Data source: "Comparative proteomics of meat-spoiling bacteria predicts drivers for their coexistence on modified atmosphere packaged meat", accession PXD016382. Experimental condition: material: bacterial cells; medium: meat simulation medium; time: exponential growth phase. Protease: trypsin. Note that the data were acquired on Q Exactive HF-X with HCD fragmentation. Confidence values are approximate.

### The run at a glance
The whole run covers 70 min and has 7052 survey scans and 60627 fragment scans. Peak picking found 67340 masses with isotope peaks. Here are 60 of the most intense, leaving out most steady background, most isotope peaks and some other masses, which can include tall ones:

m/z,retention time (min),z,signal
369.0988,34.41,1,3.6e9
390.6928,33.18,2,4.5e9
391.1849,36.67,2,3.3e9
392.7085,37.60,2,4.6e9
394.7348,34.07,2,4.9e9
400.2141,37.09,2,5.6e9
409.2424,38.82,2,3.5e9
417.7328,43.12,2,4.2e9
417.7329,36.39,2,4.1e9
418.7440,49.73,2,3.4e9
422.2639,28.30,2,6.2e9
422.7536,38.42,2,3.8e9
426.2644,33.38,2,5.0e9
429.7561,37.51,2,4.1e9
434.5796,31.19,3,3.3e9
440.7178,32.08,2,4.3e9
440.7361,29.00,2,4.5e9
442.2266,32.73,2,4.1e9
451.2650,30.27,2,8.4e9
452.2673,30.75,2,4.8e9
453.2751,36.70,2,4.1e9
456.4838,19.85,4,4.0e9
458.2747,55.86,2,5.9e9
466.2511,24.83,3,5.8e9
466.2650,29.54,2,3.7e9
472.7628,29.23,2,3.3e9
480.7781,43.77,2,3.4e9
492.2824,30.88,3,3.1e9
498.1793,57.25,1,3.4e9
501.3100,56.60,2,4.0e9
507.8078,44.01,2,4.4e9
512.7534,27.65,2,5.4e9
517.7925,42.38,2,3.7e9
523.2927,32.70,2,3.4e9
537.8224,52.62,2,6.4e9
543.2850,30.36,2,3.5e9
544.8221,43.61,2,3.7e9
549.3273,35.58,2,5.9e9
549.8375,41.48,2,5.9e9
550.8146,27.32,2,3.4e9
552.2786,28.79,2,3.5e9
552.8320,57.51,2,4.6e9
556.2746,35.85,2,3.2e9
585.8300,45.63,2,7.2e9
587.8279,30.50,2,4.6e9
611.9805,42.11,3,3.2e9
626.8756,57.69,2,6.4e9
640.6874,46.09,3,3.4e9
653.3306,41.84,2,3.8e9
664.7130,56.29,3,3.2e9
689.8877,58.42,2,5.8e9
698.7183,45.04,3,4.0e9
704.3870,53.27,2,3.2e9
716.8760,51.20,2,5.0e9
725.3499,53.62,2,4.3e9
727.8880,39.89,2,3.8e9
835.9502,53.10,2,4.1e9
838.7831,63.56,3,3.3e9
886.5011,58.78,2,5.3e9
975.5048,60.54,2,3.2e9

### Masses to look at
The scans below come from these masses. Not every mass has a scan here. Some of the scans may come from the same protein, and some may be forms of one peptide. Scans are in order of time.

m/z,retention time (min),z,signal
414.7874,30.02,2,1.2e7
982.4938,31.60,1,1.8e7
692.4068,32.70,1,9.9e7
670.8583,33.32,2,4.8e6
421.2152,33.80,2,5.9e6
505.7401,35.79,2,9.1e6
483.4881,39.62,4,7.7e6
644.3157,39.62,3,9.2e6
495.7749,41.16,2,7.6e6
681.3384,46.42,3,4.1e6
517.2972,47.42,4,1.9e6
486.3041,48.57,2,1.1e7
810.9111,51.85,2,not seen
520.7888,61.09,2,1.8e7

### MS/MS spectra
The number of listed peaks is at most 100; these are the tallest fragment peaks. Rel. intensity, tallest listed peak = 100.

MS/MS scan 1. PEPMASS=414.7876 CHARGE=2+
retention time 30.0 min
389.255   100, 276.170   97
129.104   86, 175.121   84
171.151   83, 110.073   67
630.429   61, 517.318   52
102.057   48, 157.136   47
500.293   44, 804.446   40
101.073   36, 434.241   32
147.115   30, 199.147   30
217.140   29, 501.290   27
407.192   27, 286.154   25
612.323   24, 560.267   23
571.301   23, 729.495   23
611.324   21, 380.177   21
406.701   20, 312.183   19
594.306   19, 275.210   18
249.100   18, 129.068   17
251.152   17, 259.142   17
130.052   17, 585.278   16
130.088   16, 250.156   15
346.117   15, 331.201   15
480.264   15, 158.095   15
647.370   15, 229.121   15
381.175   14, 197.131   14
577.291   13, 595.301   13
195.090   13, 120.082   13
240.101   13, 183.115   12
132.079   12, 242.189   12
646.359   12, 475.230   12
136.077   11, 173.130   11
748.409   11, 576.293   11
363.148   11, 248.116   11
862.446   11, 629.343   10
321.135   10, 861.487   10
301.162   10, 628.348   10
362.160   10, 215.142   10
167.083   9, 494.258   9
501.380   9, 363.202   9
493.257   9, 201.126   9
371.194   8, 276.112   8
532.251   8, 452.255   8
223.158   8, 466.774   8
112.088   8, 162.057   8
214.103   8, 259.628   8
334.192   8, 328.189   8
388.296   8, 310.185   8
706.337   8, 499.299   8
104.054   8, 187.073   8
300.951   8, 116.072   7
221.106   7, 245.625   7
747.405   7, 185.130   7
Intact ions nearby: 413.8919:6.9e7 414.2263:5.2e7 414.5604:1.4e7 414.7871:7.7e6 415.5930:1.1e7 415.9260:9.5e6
Assigned peaks: {"Imm-E": 102.057, "y1-H2O": 129.104, "y1-NH3": 130.088, "y1": 147.115, "a2": 171.151, "b2": 199.147, "y2": 275.210, "b3-H2O": 310.185, "b3": 328.189, "y3": 388.296, "y4": 501.380, "y5": 630.429, "y6": 729.495}
Top hit: VVEIIKK (about even) or VVEILKK (about even)

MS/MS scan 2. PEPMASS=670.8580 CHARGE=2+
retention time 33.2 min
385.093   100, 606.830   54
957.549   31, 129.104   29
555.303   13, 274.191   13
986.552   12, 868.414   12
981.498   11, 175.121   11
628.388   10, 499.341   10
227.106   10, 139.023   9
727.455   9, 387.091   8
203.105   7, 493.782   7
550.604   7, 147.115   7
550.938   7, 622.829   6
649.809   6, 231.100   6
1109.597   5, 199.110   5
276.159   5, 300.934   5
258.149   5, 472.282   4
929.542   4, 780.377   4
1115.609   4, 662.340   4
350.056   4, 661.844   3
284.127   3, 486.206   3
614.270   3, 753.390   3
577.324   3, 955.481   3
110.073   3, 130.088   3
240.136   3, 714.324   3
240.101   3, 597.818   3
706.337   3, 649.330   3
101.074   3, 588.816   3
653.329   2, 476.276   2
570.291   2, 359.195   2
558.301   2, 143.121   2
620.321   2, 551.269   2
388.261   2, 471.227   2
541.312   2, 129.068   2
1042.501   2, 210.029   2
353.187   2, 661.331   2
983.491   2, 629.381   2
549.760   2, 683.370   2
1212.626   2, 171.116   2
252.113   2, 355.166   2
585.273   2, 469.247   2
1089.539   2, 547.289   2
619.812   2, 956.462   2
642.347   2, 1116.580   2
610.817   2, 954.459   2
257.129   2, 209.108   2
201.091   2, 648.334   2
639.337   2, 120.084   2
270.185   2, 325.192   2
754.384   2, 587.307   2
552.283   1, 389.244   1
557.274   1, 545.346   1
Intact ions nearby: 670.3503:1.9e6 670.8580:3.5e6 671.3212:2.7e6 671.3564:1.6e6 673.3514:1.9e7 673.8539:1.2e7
Assigned peaks: {"y1-H2O": 129.104, "y1-NH3": 130.088, "y1": 147.115, "a2": 203.105, "b2": 231.100, "y2-H2O": 258.149, "y2": 276.159, "b3": 359.195, "y3": 389.244, "b4": 472.282, "y4": 476.276, "y9²⁺": 555.303, "b5-NH3": 570.291, "b5": 587.307, "y10-H2O²⁺": 610.817, "y5": 639.337, "parent-NH3²⁺": 661.844, "parent-NH3²⁺ isotope": 662.340, "y6": 753.390, "y7": 868.414, "y8": 981.498, "y9": 1109.597}
Top hit: TEKIDNYSIEK isolated at M+1 (highly likely)

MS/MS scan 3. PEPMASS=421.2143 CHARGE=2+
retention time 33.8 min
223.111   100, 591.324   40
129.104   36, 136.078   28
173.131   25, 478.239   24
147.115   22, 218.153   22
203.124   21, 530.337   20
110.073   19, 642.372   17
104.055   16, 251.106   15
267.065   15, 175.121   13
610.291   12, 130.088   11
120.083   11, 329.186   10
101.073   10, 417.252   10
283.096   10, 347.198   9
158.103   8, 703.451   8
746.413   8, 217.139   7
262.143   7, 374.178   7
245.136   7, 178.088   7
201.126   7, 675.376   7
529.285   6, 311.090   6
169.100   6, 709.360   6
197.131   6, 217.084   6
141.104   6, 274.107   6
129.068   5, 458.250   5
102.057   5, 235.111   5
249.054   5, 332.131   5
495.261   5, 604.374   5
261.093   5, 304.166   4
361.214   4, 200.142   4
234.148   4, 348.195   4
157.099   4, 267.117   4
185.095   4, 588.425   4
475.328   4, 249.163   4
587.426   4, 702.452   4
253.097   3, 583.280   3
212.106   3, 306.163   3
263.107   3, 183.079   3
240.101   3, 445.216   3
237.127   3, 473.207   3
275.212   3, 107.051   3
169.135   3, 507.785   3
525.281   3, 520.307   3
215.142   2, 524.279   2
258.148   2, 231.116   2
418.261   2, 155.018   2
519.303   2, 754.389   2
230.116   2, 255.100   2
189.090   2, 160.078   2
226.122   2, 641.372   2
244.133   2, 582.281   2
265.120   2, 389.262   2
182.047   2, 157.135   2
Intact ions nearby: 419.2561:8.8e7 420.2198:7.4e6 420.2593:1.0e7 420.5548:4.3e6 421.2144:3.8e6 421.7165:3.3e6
Assigned peaks: {"Imm-E": 102.057, "Imm-M": 104.055, "y1-H2O": 129.104, "y1-NH3": 130.088, "Imm-Y": 136.078, "y1": 147.115, "y2-H2O": 200.142, "y2-NH3": 201.126, "y2": 218.153, "a2": 223.111, "b2": 251.106, "y3-H2O": 329.186, "internal-MEA": 332.131, "y3": 347.198, "internal-IME": 374.178, "internal-IMEA": 445.216, "y4": 478.239, "y5": 591.324, "y6": 754.389}
Top hit: SYIMEAK (almost certain)
Likely also present: MVDFNSK [z=2] - y2 234.148, y3 348.195, y4 495.261, y5 610.291, y6 709.360

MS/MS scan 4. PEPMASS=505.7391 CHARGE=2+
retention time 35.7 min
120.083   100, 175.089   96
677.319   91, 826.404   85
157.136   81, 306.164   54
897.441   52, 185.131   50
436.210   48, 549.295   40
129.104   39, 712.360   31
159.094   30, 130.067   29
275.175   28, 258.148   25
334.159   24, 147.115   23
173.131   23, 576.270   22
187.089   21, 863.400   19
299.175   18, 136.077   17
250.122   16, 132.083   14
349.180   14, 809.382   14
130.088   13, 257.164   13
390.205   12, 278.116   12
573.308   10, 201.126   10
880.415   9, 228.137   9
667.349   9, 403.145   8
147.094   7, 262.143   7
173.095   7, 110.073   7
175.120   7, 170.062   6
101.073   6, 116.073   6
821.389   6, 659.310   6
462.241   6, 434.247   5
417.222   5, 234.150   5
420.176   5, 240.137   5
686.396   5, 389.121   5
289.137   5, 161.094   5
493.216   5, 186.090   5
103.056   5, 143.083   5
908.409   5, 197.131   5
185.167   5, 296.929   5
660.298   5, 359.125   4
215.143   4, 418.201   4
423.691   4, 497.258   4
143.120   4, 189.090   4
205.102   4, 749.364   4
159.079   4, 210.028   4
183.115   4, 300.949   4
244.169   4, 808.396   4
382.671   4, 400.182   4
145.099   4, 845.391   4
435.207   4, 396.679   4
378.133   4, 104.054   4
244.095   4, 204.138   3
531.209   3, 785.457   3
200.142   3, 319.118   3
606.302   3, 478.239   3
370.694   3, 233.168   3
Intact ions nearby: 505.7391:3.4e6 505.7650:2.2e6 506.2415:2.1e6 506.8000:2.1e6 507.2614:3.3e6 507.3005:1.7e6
Assigned peaks: {"Imm-Q": 101.073, "Imm-F": 120.083, "y1-H2O": 129.104, "y1-NH3": 130.088, "y1": 147.115, "Imm-W": 159.094, "y2-H2O": 257.164, "y2-NH3": 258.148, "y2": 275.175, "a2": 306.164, "b2": 334.159, "internal-DDQ": 359.125, "y3": 390.205, "y7-NH3²⁺": 423.691, "b3": 435.207, "y5": 576.270, "y6-H2O": 659.310, "y6-NH3": 660.298, "y6": 677.319, "y7-H2O": 845.391, "y7": 863.400}
Top hit: FWTADDQK (almost certain)
Likely also present: LANYLSSDK [z=2] - b2 185.131, y2 262.143, b3 299.175, y4 436.210, b4 462.241, y5 549.295, y6 712.360, y7 826.404, y8 897.441

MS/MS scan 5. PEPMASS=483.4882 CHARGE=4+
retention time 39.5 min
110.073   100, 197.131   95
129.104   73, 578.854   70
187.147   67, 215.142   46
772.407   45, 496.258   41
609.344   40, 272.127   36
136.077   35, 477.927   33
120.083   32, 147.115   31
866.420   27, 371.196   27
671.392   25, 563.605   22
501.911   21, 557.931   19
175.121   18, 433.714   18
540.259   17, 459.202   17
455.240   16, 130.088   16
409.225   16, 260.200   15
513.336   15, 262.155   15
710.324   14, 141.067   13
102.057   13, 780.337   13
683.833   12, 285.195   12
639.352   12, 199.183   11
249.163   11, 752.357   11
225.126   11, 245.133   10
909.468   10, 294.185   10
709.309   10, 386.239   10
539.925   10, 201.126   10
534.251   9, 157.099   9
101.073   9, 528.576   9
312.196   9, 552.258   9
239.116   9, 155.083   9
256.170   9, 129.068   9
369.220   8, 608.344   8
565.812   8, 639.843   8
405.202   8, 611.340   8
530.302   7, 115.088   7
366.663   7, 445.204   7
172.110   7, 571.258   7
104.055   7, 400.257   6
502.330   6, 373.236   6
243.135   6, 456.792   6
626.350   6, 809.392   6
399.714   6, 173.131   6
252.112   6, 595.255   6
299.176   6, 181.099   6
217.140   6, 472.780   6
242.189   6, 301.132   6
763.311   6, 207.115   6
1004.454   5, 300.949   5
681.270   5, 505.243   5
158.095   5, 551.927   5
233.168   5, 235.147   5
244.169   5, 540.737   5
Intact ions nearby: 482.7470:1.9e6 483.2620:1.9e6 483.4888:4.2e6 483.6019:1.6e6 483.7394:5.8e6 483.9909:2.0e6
Assigned peaks: {"a1": 102.057, "Imm-H": 110.073, "Imm-F": 120.083, "Imm-Y": 136.077, "y1-NH3": 158.095, "y1": 175.121, "a2": 215.142, "b2-H2O": 225.126, "b2": 243.135, "y2": 262.155, "internal-LAN": 299.176, "y3": 409.225, "y7²⁺": 455.240, "y4": 496.258, "y12³⁺": 501.911, "y13³⁺": 539.925, "y13³⁺ isotope": 540.259, "y14³⁺": 563.605, "b10-H2O²⁺": 571.258, "y5": 609.344, "y11²⁺": 683.833, "y12²⁺": 752.357, "y6": 772.407, "y13²⁺": 809.392, "y7": 909.468, "b9-H2O": 1004.454}
Top hit: ELANHDENVHYISFSR (almost certain)

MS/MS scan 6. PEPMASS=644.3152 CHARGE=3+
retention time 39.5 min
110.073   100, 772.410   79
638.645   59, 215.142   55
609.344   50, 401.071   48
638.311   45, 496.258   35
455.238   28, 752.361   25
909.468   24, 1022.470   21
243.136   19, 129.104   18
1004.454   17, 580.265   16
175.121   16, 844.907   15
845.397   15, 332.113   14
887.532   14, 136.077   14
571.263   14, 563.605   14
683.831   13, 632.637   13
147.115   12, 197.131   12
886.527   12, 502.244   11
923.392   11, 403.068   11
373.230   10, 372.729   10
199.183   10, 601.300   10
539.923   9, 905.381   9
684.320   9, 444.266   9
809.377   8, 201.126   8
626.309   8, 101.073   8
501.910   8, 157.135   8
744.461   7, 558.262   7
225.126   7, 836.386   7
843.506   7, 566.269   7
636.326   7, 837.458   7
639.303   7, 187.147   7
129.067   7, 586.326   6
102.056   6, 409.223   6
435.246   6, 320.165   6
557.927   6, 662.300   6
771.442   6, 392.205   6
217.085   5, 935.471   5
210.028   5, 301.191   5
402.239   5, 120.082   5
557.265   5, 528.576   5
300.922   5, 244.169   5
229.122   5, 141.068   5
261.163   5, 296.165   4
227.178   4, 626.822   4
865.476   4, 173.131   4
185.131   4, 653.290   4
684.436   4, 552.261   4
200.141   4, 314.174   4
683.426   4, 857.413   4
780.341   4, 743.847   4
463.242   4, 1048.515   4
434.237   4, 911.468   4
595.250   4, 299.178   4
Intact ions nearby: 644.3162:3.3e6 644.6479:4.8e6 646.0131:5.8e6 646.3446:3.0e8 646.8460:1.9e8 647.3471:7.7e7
Same neutral mass as scan 5, in a different charge state and at about the same time. The peaks in common include that scan's y6, y7, y7²⁺, y11²⁺, y12²⁺, y13²⁺, y13³⁺ and y14³⁺.
Assigned peaks: {"a1": 102.056, "Imm-H": 110.073, "Imm-F": 120.082, "Imm-Y": 136.077, "internal-LA-CO": 157.135, "internal-IS-CO": 173.131, "y1": 175.121, "internal-LA": 185.131, "internal-IS": 201.126, "a2": 215.142, "b2-H2O": 225.126, "b2": 243.136, "b3-H2O": 296.165, "b3": 314.174, "y3": 409.223, "y7²⁺": 455.238, "y4": 496.258, "y13³⁺": 539.923, "y14³⁺": 563.605, "b10-H2O²⁺": 571.263, "b10²⁺": 580.265, "y15³⁺": 601.300, "y5": 609.344, "y10²⁺": 626.309, "parent-H2O³⁺": 638.311, "parent-NH3³⁺": 638.645, "b11-NH3²⁺": 653.290, "b6-H2O": 662.300, "y11²⁺": 683.831, "y12-NH3²⁺": 743.847, "y12²⁺": 752.361, "y6": 772.410, "y13²⁺": 809.377, "y14-NH3²⁺": 836.386, "y14²⁺": 844.907, "b8-H2O": 905.381, "y7": 909.468, "b8": 923.392, "b9-H2O": 1004.454, "b9": 1022.470}
Top hit: ELANHDENVHYISFSR (almost certain)

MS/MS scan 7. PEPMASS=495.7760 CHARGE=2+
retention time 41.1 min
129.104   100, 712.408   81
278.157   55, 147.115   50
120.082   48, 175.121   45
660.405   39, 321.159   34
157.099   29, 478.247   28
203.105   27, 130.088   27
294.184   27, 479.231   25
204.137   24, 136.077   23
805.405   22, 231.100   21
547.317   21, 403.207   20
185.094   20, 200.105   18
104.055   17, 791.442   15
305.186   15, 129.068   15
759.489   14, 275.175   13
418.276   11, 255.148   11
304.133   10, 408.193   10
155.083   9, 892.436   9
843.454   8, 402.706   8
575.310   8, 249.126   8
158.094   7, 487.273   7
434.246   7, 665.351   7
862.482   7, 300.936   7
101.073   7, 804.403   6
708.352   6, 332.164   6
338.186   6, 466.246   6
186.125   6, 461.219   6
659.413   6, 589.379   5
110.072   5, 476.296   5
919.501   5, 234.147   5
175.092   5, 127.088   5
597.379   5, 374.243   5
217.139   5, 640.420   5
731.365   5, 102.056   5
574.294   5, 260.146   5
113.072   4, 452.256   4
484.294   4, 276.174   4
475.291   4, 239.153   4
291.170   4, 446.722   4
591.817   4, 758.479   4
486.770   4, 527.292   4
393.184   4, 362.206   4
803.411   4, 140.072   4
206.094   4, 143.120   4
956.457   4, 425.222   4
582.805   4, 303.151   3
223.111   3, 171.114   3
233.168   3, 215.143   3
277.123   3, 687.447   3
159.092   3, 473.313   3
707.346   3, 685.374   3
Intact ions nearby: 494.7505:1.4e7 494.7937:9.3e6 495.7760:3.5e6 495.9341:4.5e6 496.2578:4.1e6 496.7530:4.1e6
Assigned peaks: {"a2": 101.073, "Imm-E": 102.056, "Imm-M": 104.055, "b2": 129.068, "y1-H2O": 129.104, "y1-NH3": 130.088, "y1": 147.115, "y2-H2O": 186.125, "b3": 200.105, "y2": 204.137, "y3": 305.186, "y4": 418.276, "parent-H2O²⁺": 486.770, "y5": 547.317, "y6": 660.405, "y7": 791.442, "y8": 862.482, "y9": 919.501}
Top hit: AGAMIEITGK (almost certain)
Likely also present: VRDLLDMK [z=2] - y2 278.157, y3 393.184, b4 484.294, b5 597.379, b6 712.408, b7 843.454

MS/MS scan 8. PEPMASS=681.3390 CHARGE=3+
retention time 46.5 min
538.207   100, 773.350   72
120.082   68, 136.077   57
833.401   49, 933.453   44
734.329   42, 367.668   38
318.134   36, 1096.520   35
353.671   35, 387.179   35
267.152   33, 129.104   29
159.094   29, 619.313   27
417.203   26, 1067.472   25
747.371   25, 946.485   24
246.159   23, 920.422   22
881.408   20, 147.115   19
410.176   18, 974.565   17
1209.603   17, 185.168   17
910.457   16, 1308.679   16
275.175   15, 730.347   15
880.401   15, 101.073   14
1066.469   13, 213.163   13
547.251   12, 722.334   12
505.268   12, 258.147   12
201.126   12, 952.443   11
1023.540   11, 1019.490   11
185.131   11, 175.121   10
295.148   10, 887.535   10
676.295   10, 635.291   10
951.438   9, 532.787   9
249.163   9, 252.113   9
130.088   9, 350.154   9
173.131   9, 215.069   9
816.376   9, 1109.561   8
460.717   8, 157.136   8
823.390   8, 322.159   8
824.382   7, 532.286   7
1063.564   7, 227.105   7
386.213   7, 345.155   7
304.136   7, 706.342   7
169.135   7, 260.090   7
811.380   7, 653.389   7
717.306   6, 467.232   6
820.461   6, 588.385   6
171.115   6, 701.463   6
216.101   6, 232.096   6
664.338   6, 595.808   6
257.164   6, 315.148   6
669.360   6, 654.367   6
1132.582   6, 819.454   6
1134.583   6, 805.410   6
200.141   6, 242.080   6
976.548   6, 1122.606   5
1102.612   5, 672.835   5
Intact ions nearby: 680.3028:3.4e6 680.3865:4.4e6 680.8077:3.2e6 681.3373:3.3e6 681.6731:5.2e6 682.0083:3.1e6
Assigned peaks: {"Imm-Q": 101.073, "y1-H2O": 129.104, "y1-NH3": 130.088, "Imm-Y": 136.077, "y1": 147.115, "Imm-W": 159.094, "internal-VI-CO": 185.168, "internal-VI": 213.163, "internal-NT": 216.101, "b2": 252.113, "y2-H2O": 257.164, "y2-NH3": 258.147, "y2": 275.175, "internal-WQ": 315.148, "b6²⁺": 318.134, "internal-YW-CO": 322.159, "internal-YW": 350.154, "b7²⁺": 367.668, "b8²⁺": 417.203, "y7²⁺": 467.232, "y4": 505.268, "b5": 538.207, "y5": 619.313, "b7-NH3": 717.306, "y6-NH3": 730.347, "b7": 734.329, "y6": 747.371, "a8": 805.410, "b14-NH3²⁺": 811.380, "b8-NH3": 816.376, "b8": 833.401, "y7": 933.453, "b9": 946.485, "y8": 1096.520, "b10": 1109.561, "y9": 1209.603, "y10": 1308.679}
Top hit: NHGDNPVVIYWQNTEQK (almost certain)
Likely also present: FFDAGTSGGMSGAR [z=2] - y1 175.121, y2 246.159, b2 295.148, b3 410.176, y8 722.334, y10 880.401, y11 951.438, y12 1066.469

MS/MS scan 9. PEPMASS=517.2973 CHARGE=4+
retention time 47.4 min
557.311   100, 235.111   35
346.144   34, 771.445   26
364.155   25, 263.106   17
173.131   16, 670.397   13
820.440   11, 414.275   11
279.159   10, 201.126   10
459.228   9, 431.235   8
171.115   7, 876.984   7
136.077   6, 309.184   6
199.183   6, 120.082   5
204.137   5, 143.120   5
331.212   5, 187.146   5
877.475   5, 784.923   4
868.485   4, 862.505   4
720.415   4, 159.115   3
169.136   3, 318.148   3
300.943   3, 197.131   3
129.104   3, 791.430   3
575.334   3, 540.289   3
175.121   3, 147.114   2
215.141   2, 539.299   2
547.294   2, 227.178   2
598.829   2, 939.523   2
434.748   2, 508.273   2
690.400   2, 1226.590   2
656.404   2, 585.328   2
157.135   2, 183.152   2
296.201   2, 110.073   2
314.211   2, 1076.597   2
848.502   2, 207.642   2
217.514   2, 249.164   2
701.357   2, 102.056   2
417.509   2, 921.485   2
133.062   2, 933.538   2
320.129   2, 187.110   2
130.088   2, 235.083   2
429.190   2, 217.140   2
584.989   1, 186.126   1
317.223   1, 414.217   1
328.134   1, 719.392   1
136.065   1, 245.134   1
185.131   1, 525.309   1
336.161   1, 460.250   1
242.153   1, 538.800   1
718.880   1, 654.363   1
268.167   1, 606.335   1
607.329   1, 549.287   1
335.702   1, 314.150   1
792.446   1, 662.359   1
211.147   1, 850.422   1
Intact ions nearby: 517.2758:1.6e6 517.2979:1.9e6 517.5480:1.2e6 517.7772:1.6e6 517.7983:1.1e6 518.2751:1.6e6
Assigned peaks: {"Imm-E": 102.056, "Imm-H": 110.073, "y1-H2O": 129.104, "y1-NH3": 130.088, "y1": 147.114, "y3²⁺": 159.115, "a2": 173.131, "y2-H2O": 186.126, "y2-NH3": 187.110, "b2": 201.126, "y2": 204.137, "y4²⁺": 207.642, "b3-H2O": 296.201, "b3": 314.211, "y3": 317.223, "y4": 414.275, "y8²⁺": 434.748, "y5-H2O": 525.309, "y10²⁺": 538.800, "y15³⁺": 547.294, "y16³⁺": 584.989, "y16³⁺ isotope": 585.328, "y11²⁺": 607.329, "y6": 656.404, "y13-NH3²⁺": 719.392, "y14²⁺": 784.923, "y15²⁺": 820.440, "y8": 868.485, "y16²⁺": 876.984, "y9": 939.523, "y10": 1076.597}
Top hit: LSIIANQIHHAPDLEPLGK (almost certain)
Likely also present: DFTIPEGVR [z=2] - y1 175.121, b2 263.106, y3 331.212, b3 364.155, y5 557.311, y6 670.397, y7 771.445

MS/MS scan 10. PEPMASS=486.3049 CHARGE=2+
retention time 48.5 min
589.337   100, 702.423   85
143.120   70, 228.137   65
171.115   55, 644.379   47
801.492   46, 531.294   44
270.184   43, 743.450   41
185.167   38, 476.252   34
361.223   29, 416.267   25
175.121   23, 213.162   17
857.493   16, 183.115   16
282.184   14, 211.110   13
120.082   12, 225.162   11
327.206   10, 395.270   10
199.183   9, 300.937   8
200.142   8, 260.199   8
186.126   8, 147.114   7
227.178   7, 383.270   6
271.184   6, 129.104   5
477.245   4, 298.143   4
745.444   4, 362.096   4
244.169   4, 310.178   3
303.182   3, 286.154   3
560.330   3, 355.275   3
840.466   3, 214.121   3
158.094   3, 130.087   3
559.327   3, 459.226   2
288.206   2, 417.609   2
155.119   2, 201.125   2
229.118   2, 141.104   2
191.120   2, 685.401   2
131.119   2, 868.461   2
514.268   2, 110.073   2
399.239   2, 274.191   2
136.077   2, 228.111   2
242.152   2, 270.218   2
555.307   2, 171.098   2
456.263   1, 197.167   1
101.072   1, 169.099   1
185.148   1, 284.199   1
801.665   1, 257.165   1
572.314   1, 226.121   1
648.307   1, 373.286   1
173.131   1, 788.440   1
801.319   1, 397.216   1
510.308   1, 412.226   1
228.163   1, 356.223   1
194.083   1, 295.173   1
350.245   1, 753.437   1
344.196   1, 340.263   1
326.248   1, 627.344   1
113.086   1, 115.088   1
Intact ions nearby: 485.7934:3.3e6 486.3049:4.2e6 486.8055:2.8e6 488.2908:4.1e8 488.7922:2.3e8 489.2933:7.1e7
Assigned peaks: {"a2": 143.120, "y1-NH3": 158.094, "b2": 171.115, "y1": 175.121, "internal-IV-CO": 185.167, "internal-II-CO": 199.183, "internal-IV": 213.162, "internal-II": 227.178, "y2-NH3": 257.165, "b3": 270.184, "y2": 274.191, "y5²⁺": 295.173, "internal-IVI": 326.248, "y3-NH3": 344.196, "a4": 355.275, "y3": 361.223, "b4": 383.270, "y4-NH3": 459.226, "y4": 476.252, "y5-NH3": 572.314, "y5": 589.337, "y6-NH3": 685.401, "y6": 702.423, "y7": 801.492}
Top hit: GIVIIDSVR (almost certain)
Likely also present: LNVLDLQR [z=2] - b2 228.137, y2 303.182, b3 327.206, y3 416.267, y4 531.294, y5 644.379, y6 743.450, y7 857.493

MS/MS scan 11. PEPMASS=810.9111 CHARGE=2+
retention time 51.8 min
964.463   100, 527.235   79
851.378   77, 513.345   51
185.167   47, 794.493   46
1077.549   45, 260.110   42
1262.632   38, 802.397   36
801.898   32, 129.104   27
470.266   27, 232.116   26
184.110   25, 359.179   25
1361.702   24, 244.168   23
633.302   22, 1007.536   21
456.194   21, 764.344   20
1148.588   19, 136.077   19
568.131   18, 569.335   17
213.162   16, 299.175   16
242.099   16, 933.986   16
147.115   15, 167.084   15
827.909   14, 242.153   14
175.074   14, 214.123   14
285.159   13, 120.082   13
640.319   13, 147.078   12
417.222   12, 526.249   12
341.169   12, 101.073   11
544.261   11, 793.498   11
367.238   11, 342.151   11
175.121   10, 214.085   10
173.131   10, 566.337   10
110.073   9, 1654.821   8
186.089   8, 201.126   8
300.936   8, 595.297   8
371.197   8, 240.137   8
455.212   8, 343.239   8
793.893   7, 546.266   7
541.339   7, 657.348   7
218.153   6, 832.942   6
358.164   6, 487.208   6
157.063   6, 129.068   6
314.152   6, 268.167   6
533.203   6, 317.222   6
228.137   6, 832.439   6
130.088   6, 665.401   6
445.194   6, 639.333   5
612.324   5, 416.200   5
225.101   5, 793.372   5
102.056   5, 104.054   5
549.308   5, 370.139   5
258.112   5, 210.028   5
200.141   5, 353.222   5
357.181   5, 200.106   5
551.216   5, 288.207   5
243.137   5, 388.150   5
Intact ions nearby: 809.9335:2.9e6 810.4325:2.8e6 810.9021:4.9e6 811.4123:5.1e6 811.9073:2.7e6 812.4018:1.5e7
Assigned peaks: {"a1": 101.073, "Imm-E": 102.056, "Imm-M": 104.054, "internal-LS-CO": 173.131, "y1": 175.121, "internal-NA": 186.089, "internal-LS": 201.126, "internal-VN": 214.123, "a2": 232.116, "b2-H2O": 242.099, "b2": 260.110, "internal-VNA": 285.159, "internal-NAI": 299.175, "b3-H2O": 341.169, "b3-NH3": 342.151, "b3": 359.179, "internal-MVNA": 416.200, "y3": 417.222, "b4-H2O": 455.212, "b4-NH3": 456.194, "b5-H2O": 526.249, "b5-NH3": 527.235, "b5": 544.261, "y4": 546.266, "y5": 633.302, "b6-H2O": 639.333, "b6-NH3": 640.319, "b6": 657.348, "y6": 764.344, "parent-H2O²⁺": 801.898, "parent-NH3²⁺": 802.397, "y7": 851.378, "y8": 964.463, "y9": 1077.549, "y10": 1148.588, "y11": 1262.632, "y12": 1361.702}
Top hit: QMVNAILSMSENQR (highly likely)

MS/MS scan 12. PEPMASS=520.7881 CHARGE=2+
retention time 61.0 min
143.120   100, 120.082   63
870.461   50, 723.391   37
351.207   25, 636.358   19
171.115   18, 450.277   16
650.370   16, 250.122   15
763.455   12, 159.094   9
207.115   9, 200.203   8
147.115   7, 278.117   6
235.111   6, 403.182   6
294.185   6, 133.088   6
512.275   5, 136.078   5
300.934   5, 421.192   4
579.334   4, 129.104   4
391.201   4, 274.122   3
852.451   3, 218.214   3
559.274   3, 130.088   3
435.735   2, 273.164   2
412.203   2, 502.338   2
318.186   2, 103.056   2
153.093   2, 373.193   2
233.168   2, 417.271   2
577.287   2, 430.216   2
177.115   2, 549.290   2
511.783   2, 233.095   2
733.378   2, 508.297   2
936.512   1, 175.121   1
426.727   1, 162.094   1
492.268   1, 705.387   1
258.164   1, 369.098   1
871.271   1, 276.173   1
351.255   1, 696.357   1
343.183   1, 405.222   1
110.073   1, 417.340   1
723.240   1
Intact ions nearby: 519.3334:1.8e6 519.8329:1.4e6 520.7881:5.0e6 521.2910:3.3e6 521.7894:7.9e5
Assigned peaks: {"Imm-F": 120.082, "y1-H2O": 129.104, "y1-NH3": 130.088, "a2": 143.120, "y1": 147.115, "Imm-W": 159.094, "b2": 171.115, "internal-FS-CO": 207.115, "internal-FS": 235.111, "internal-SW": 274.122, "y2-H2O": 276.173, "y2": 294.185, "b3": 318.186, "internal-WVG": 343.183, "y3": 351.207, "internal-SWV": 373.193, "internal-FSW-H2O": 403.182, "b4": 405.222, "internal-FSW": 421.192, "y7-H2O²⁺": 426.727, "internal-SWVG": 430.216, "y7²⁺": 435.735, "y4": 450.277, "parent-H2O²⁺": 511.783, "parent-NH3²⁺": 512.275, "y5": 636.358, "y6-H2O": 705.387, "y6": 723.391, "y7-H2O": 852.451, "y7": 870.461}
Top hit: GIFSWVGFK (almost certain)

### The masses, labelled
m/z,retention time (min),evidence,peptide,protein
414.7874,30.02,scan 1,VVEIIKK (I or L uncertain),DNA polymerase III subunit alpha (A0AB35G178)
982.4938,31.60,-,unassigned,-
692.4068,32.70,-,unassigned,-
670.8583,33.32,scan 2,TEKIDNYSIEK isolated at M+1,Glycosyltransferase family 2 protein (A0AB35FWS4)
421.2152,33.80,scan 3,SYIMEAK,DNA polymerase III subunit alpha (A0AB35G178)
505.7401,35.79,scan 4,FWTADDQK,DNA polymerase III subunit alpha (A0AB35G178)
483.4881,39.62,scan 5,ELANHDENVHYISFSR,Glycosyltransferase family 2 protein (A0AB35FWS4)
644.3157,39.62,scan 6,ELANHDENVHYISFSR,Glycosyltransferase family 2 protein (A0AB35FWS4)
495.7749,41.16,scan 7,AGAMIEITGK,DNA polymerase III subunit alpha (A0AB35G178)
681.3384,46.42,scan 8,NHGDNPVVIYWQNTEQK,DNA polymerase III subunit alpha (A0AB35G178)
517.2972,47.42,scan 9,LSIIANQIHHAPDLEPLGK,DNA polymerase III subunit alpha (A0AB35G178)
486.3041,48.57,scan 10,GIVIIDSVR,DNA polymerase III subunit alpha (A0AB35G178)
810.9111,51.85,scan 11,QMVNAILSMSENQR,Glycosyltransferase family 2 protein (A0AB35FWS4)
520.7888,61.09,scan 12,GIFSWVGFK,Glycosyltransferase family 2 protein (A0AB35FWS4)

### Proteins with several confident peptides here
- Scans 1, 3, 4, 7, 8, 9 and 10: 7 peptides of DNA polymerase III subunit alpha (KII88_07805, A0AB35G178). These scans cover residues 777-783, 800-807, 953-961, 1001-1010, 1018-1036 and 1058-1081 of its 1115 residues.
- Scans 2, 5, 6, 11 and 12: 4 peptides of Glycosyltransferase family 2 protein (KII88_01075, A0AB35FWS4). These scans cover residues 2-12, 66-81, 176-189 and 193-201 of its 319 residues.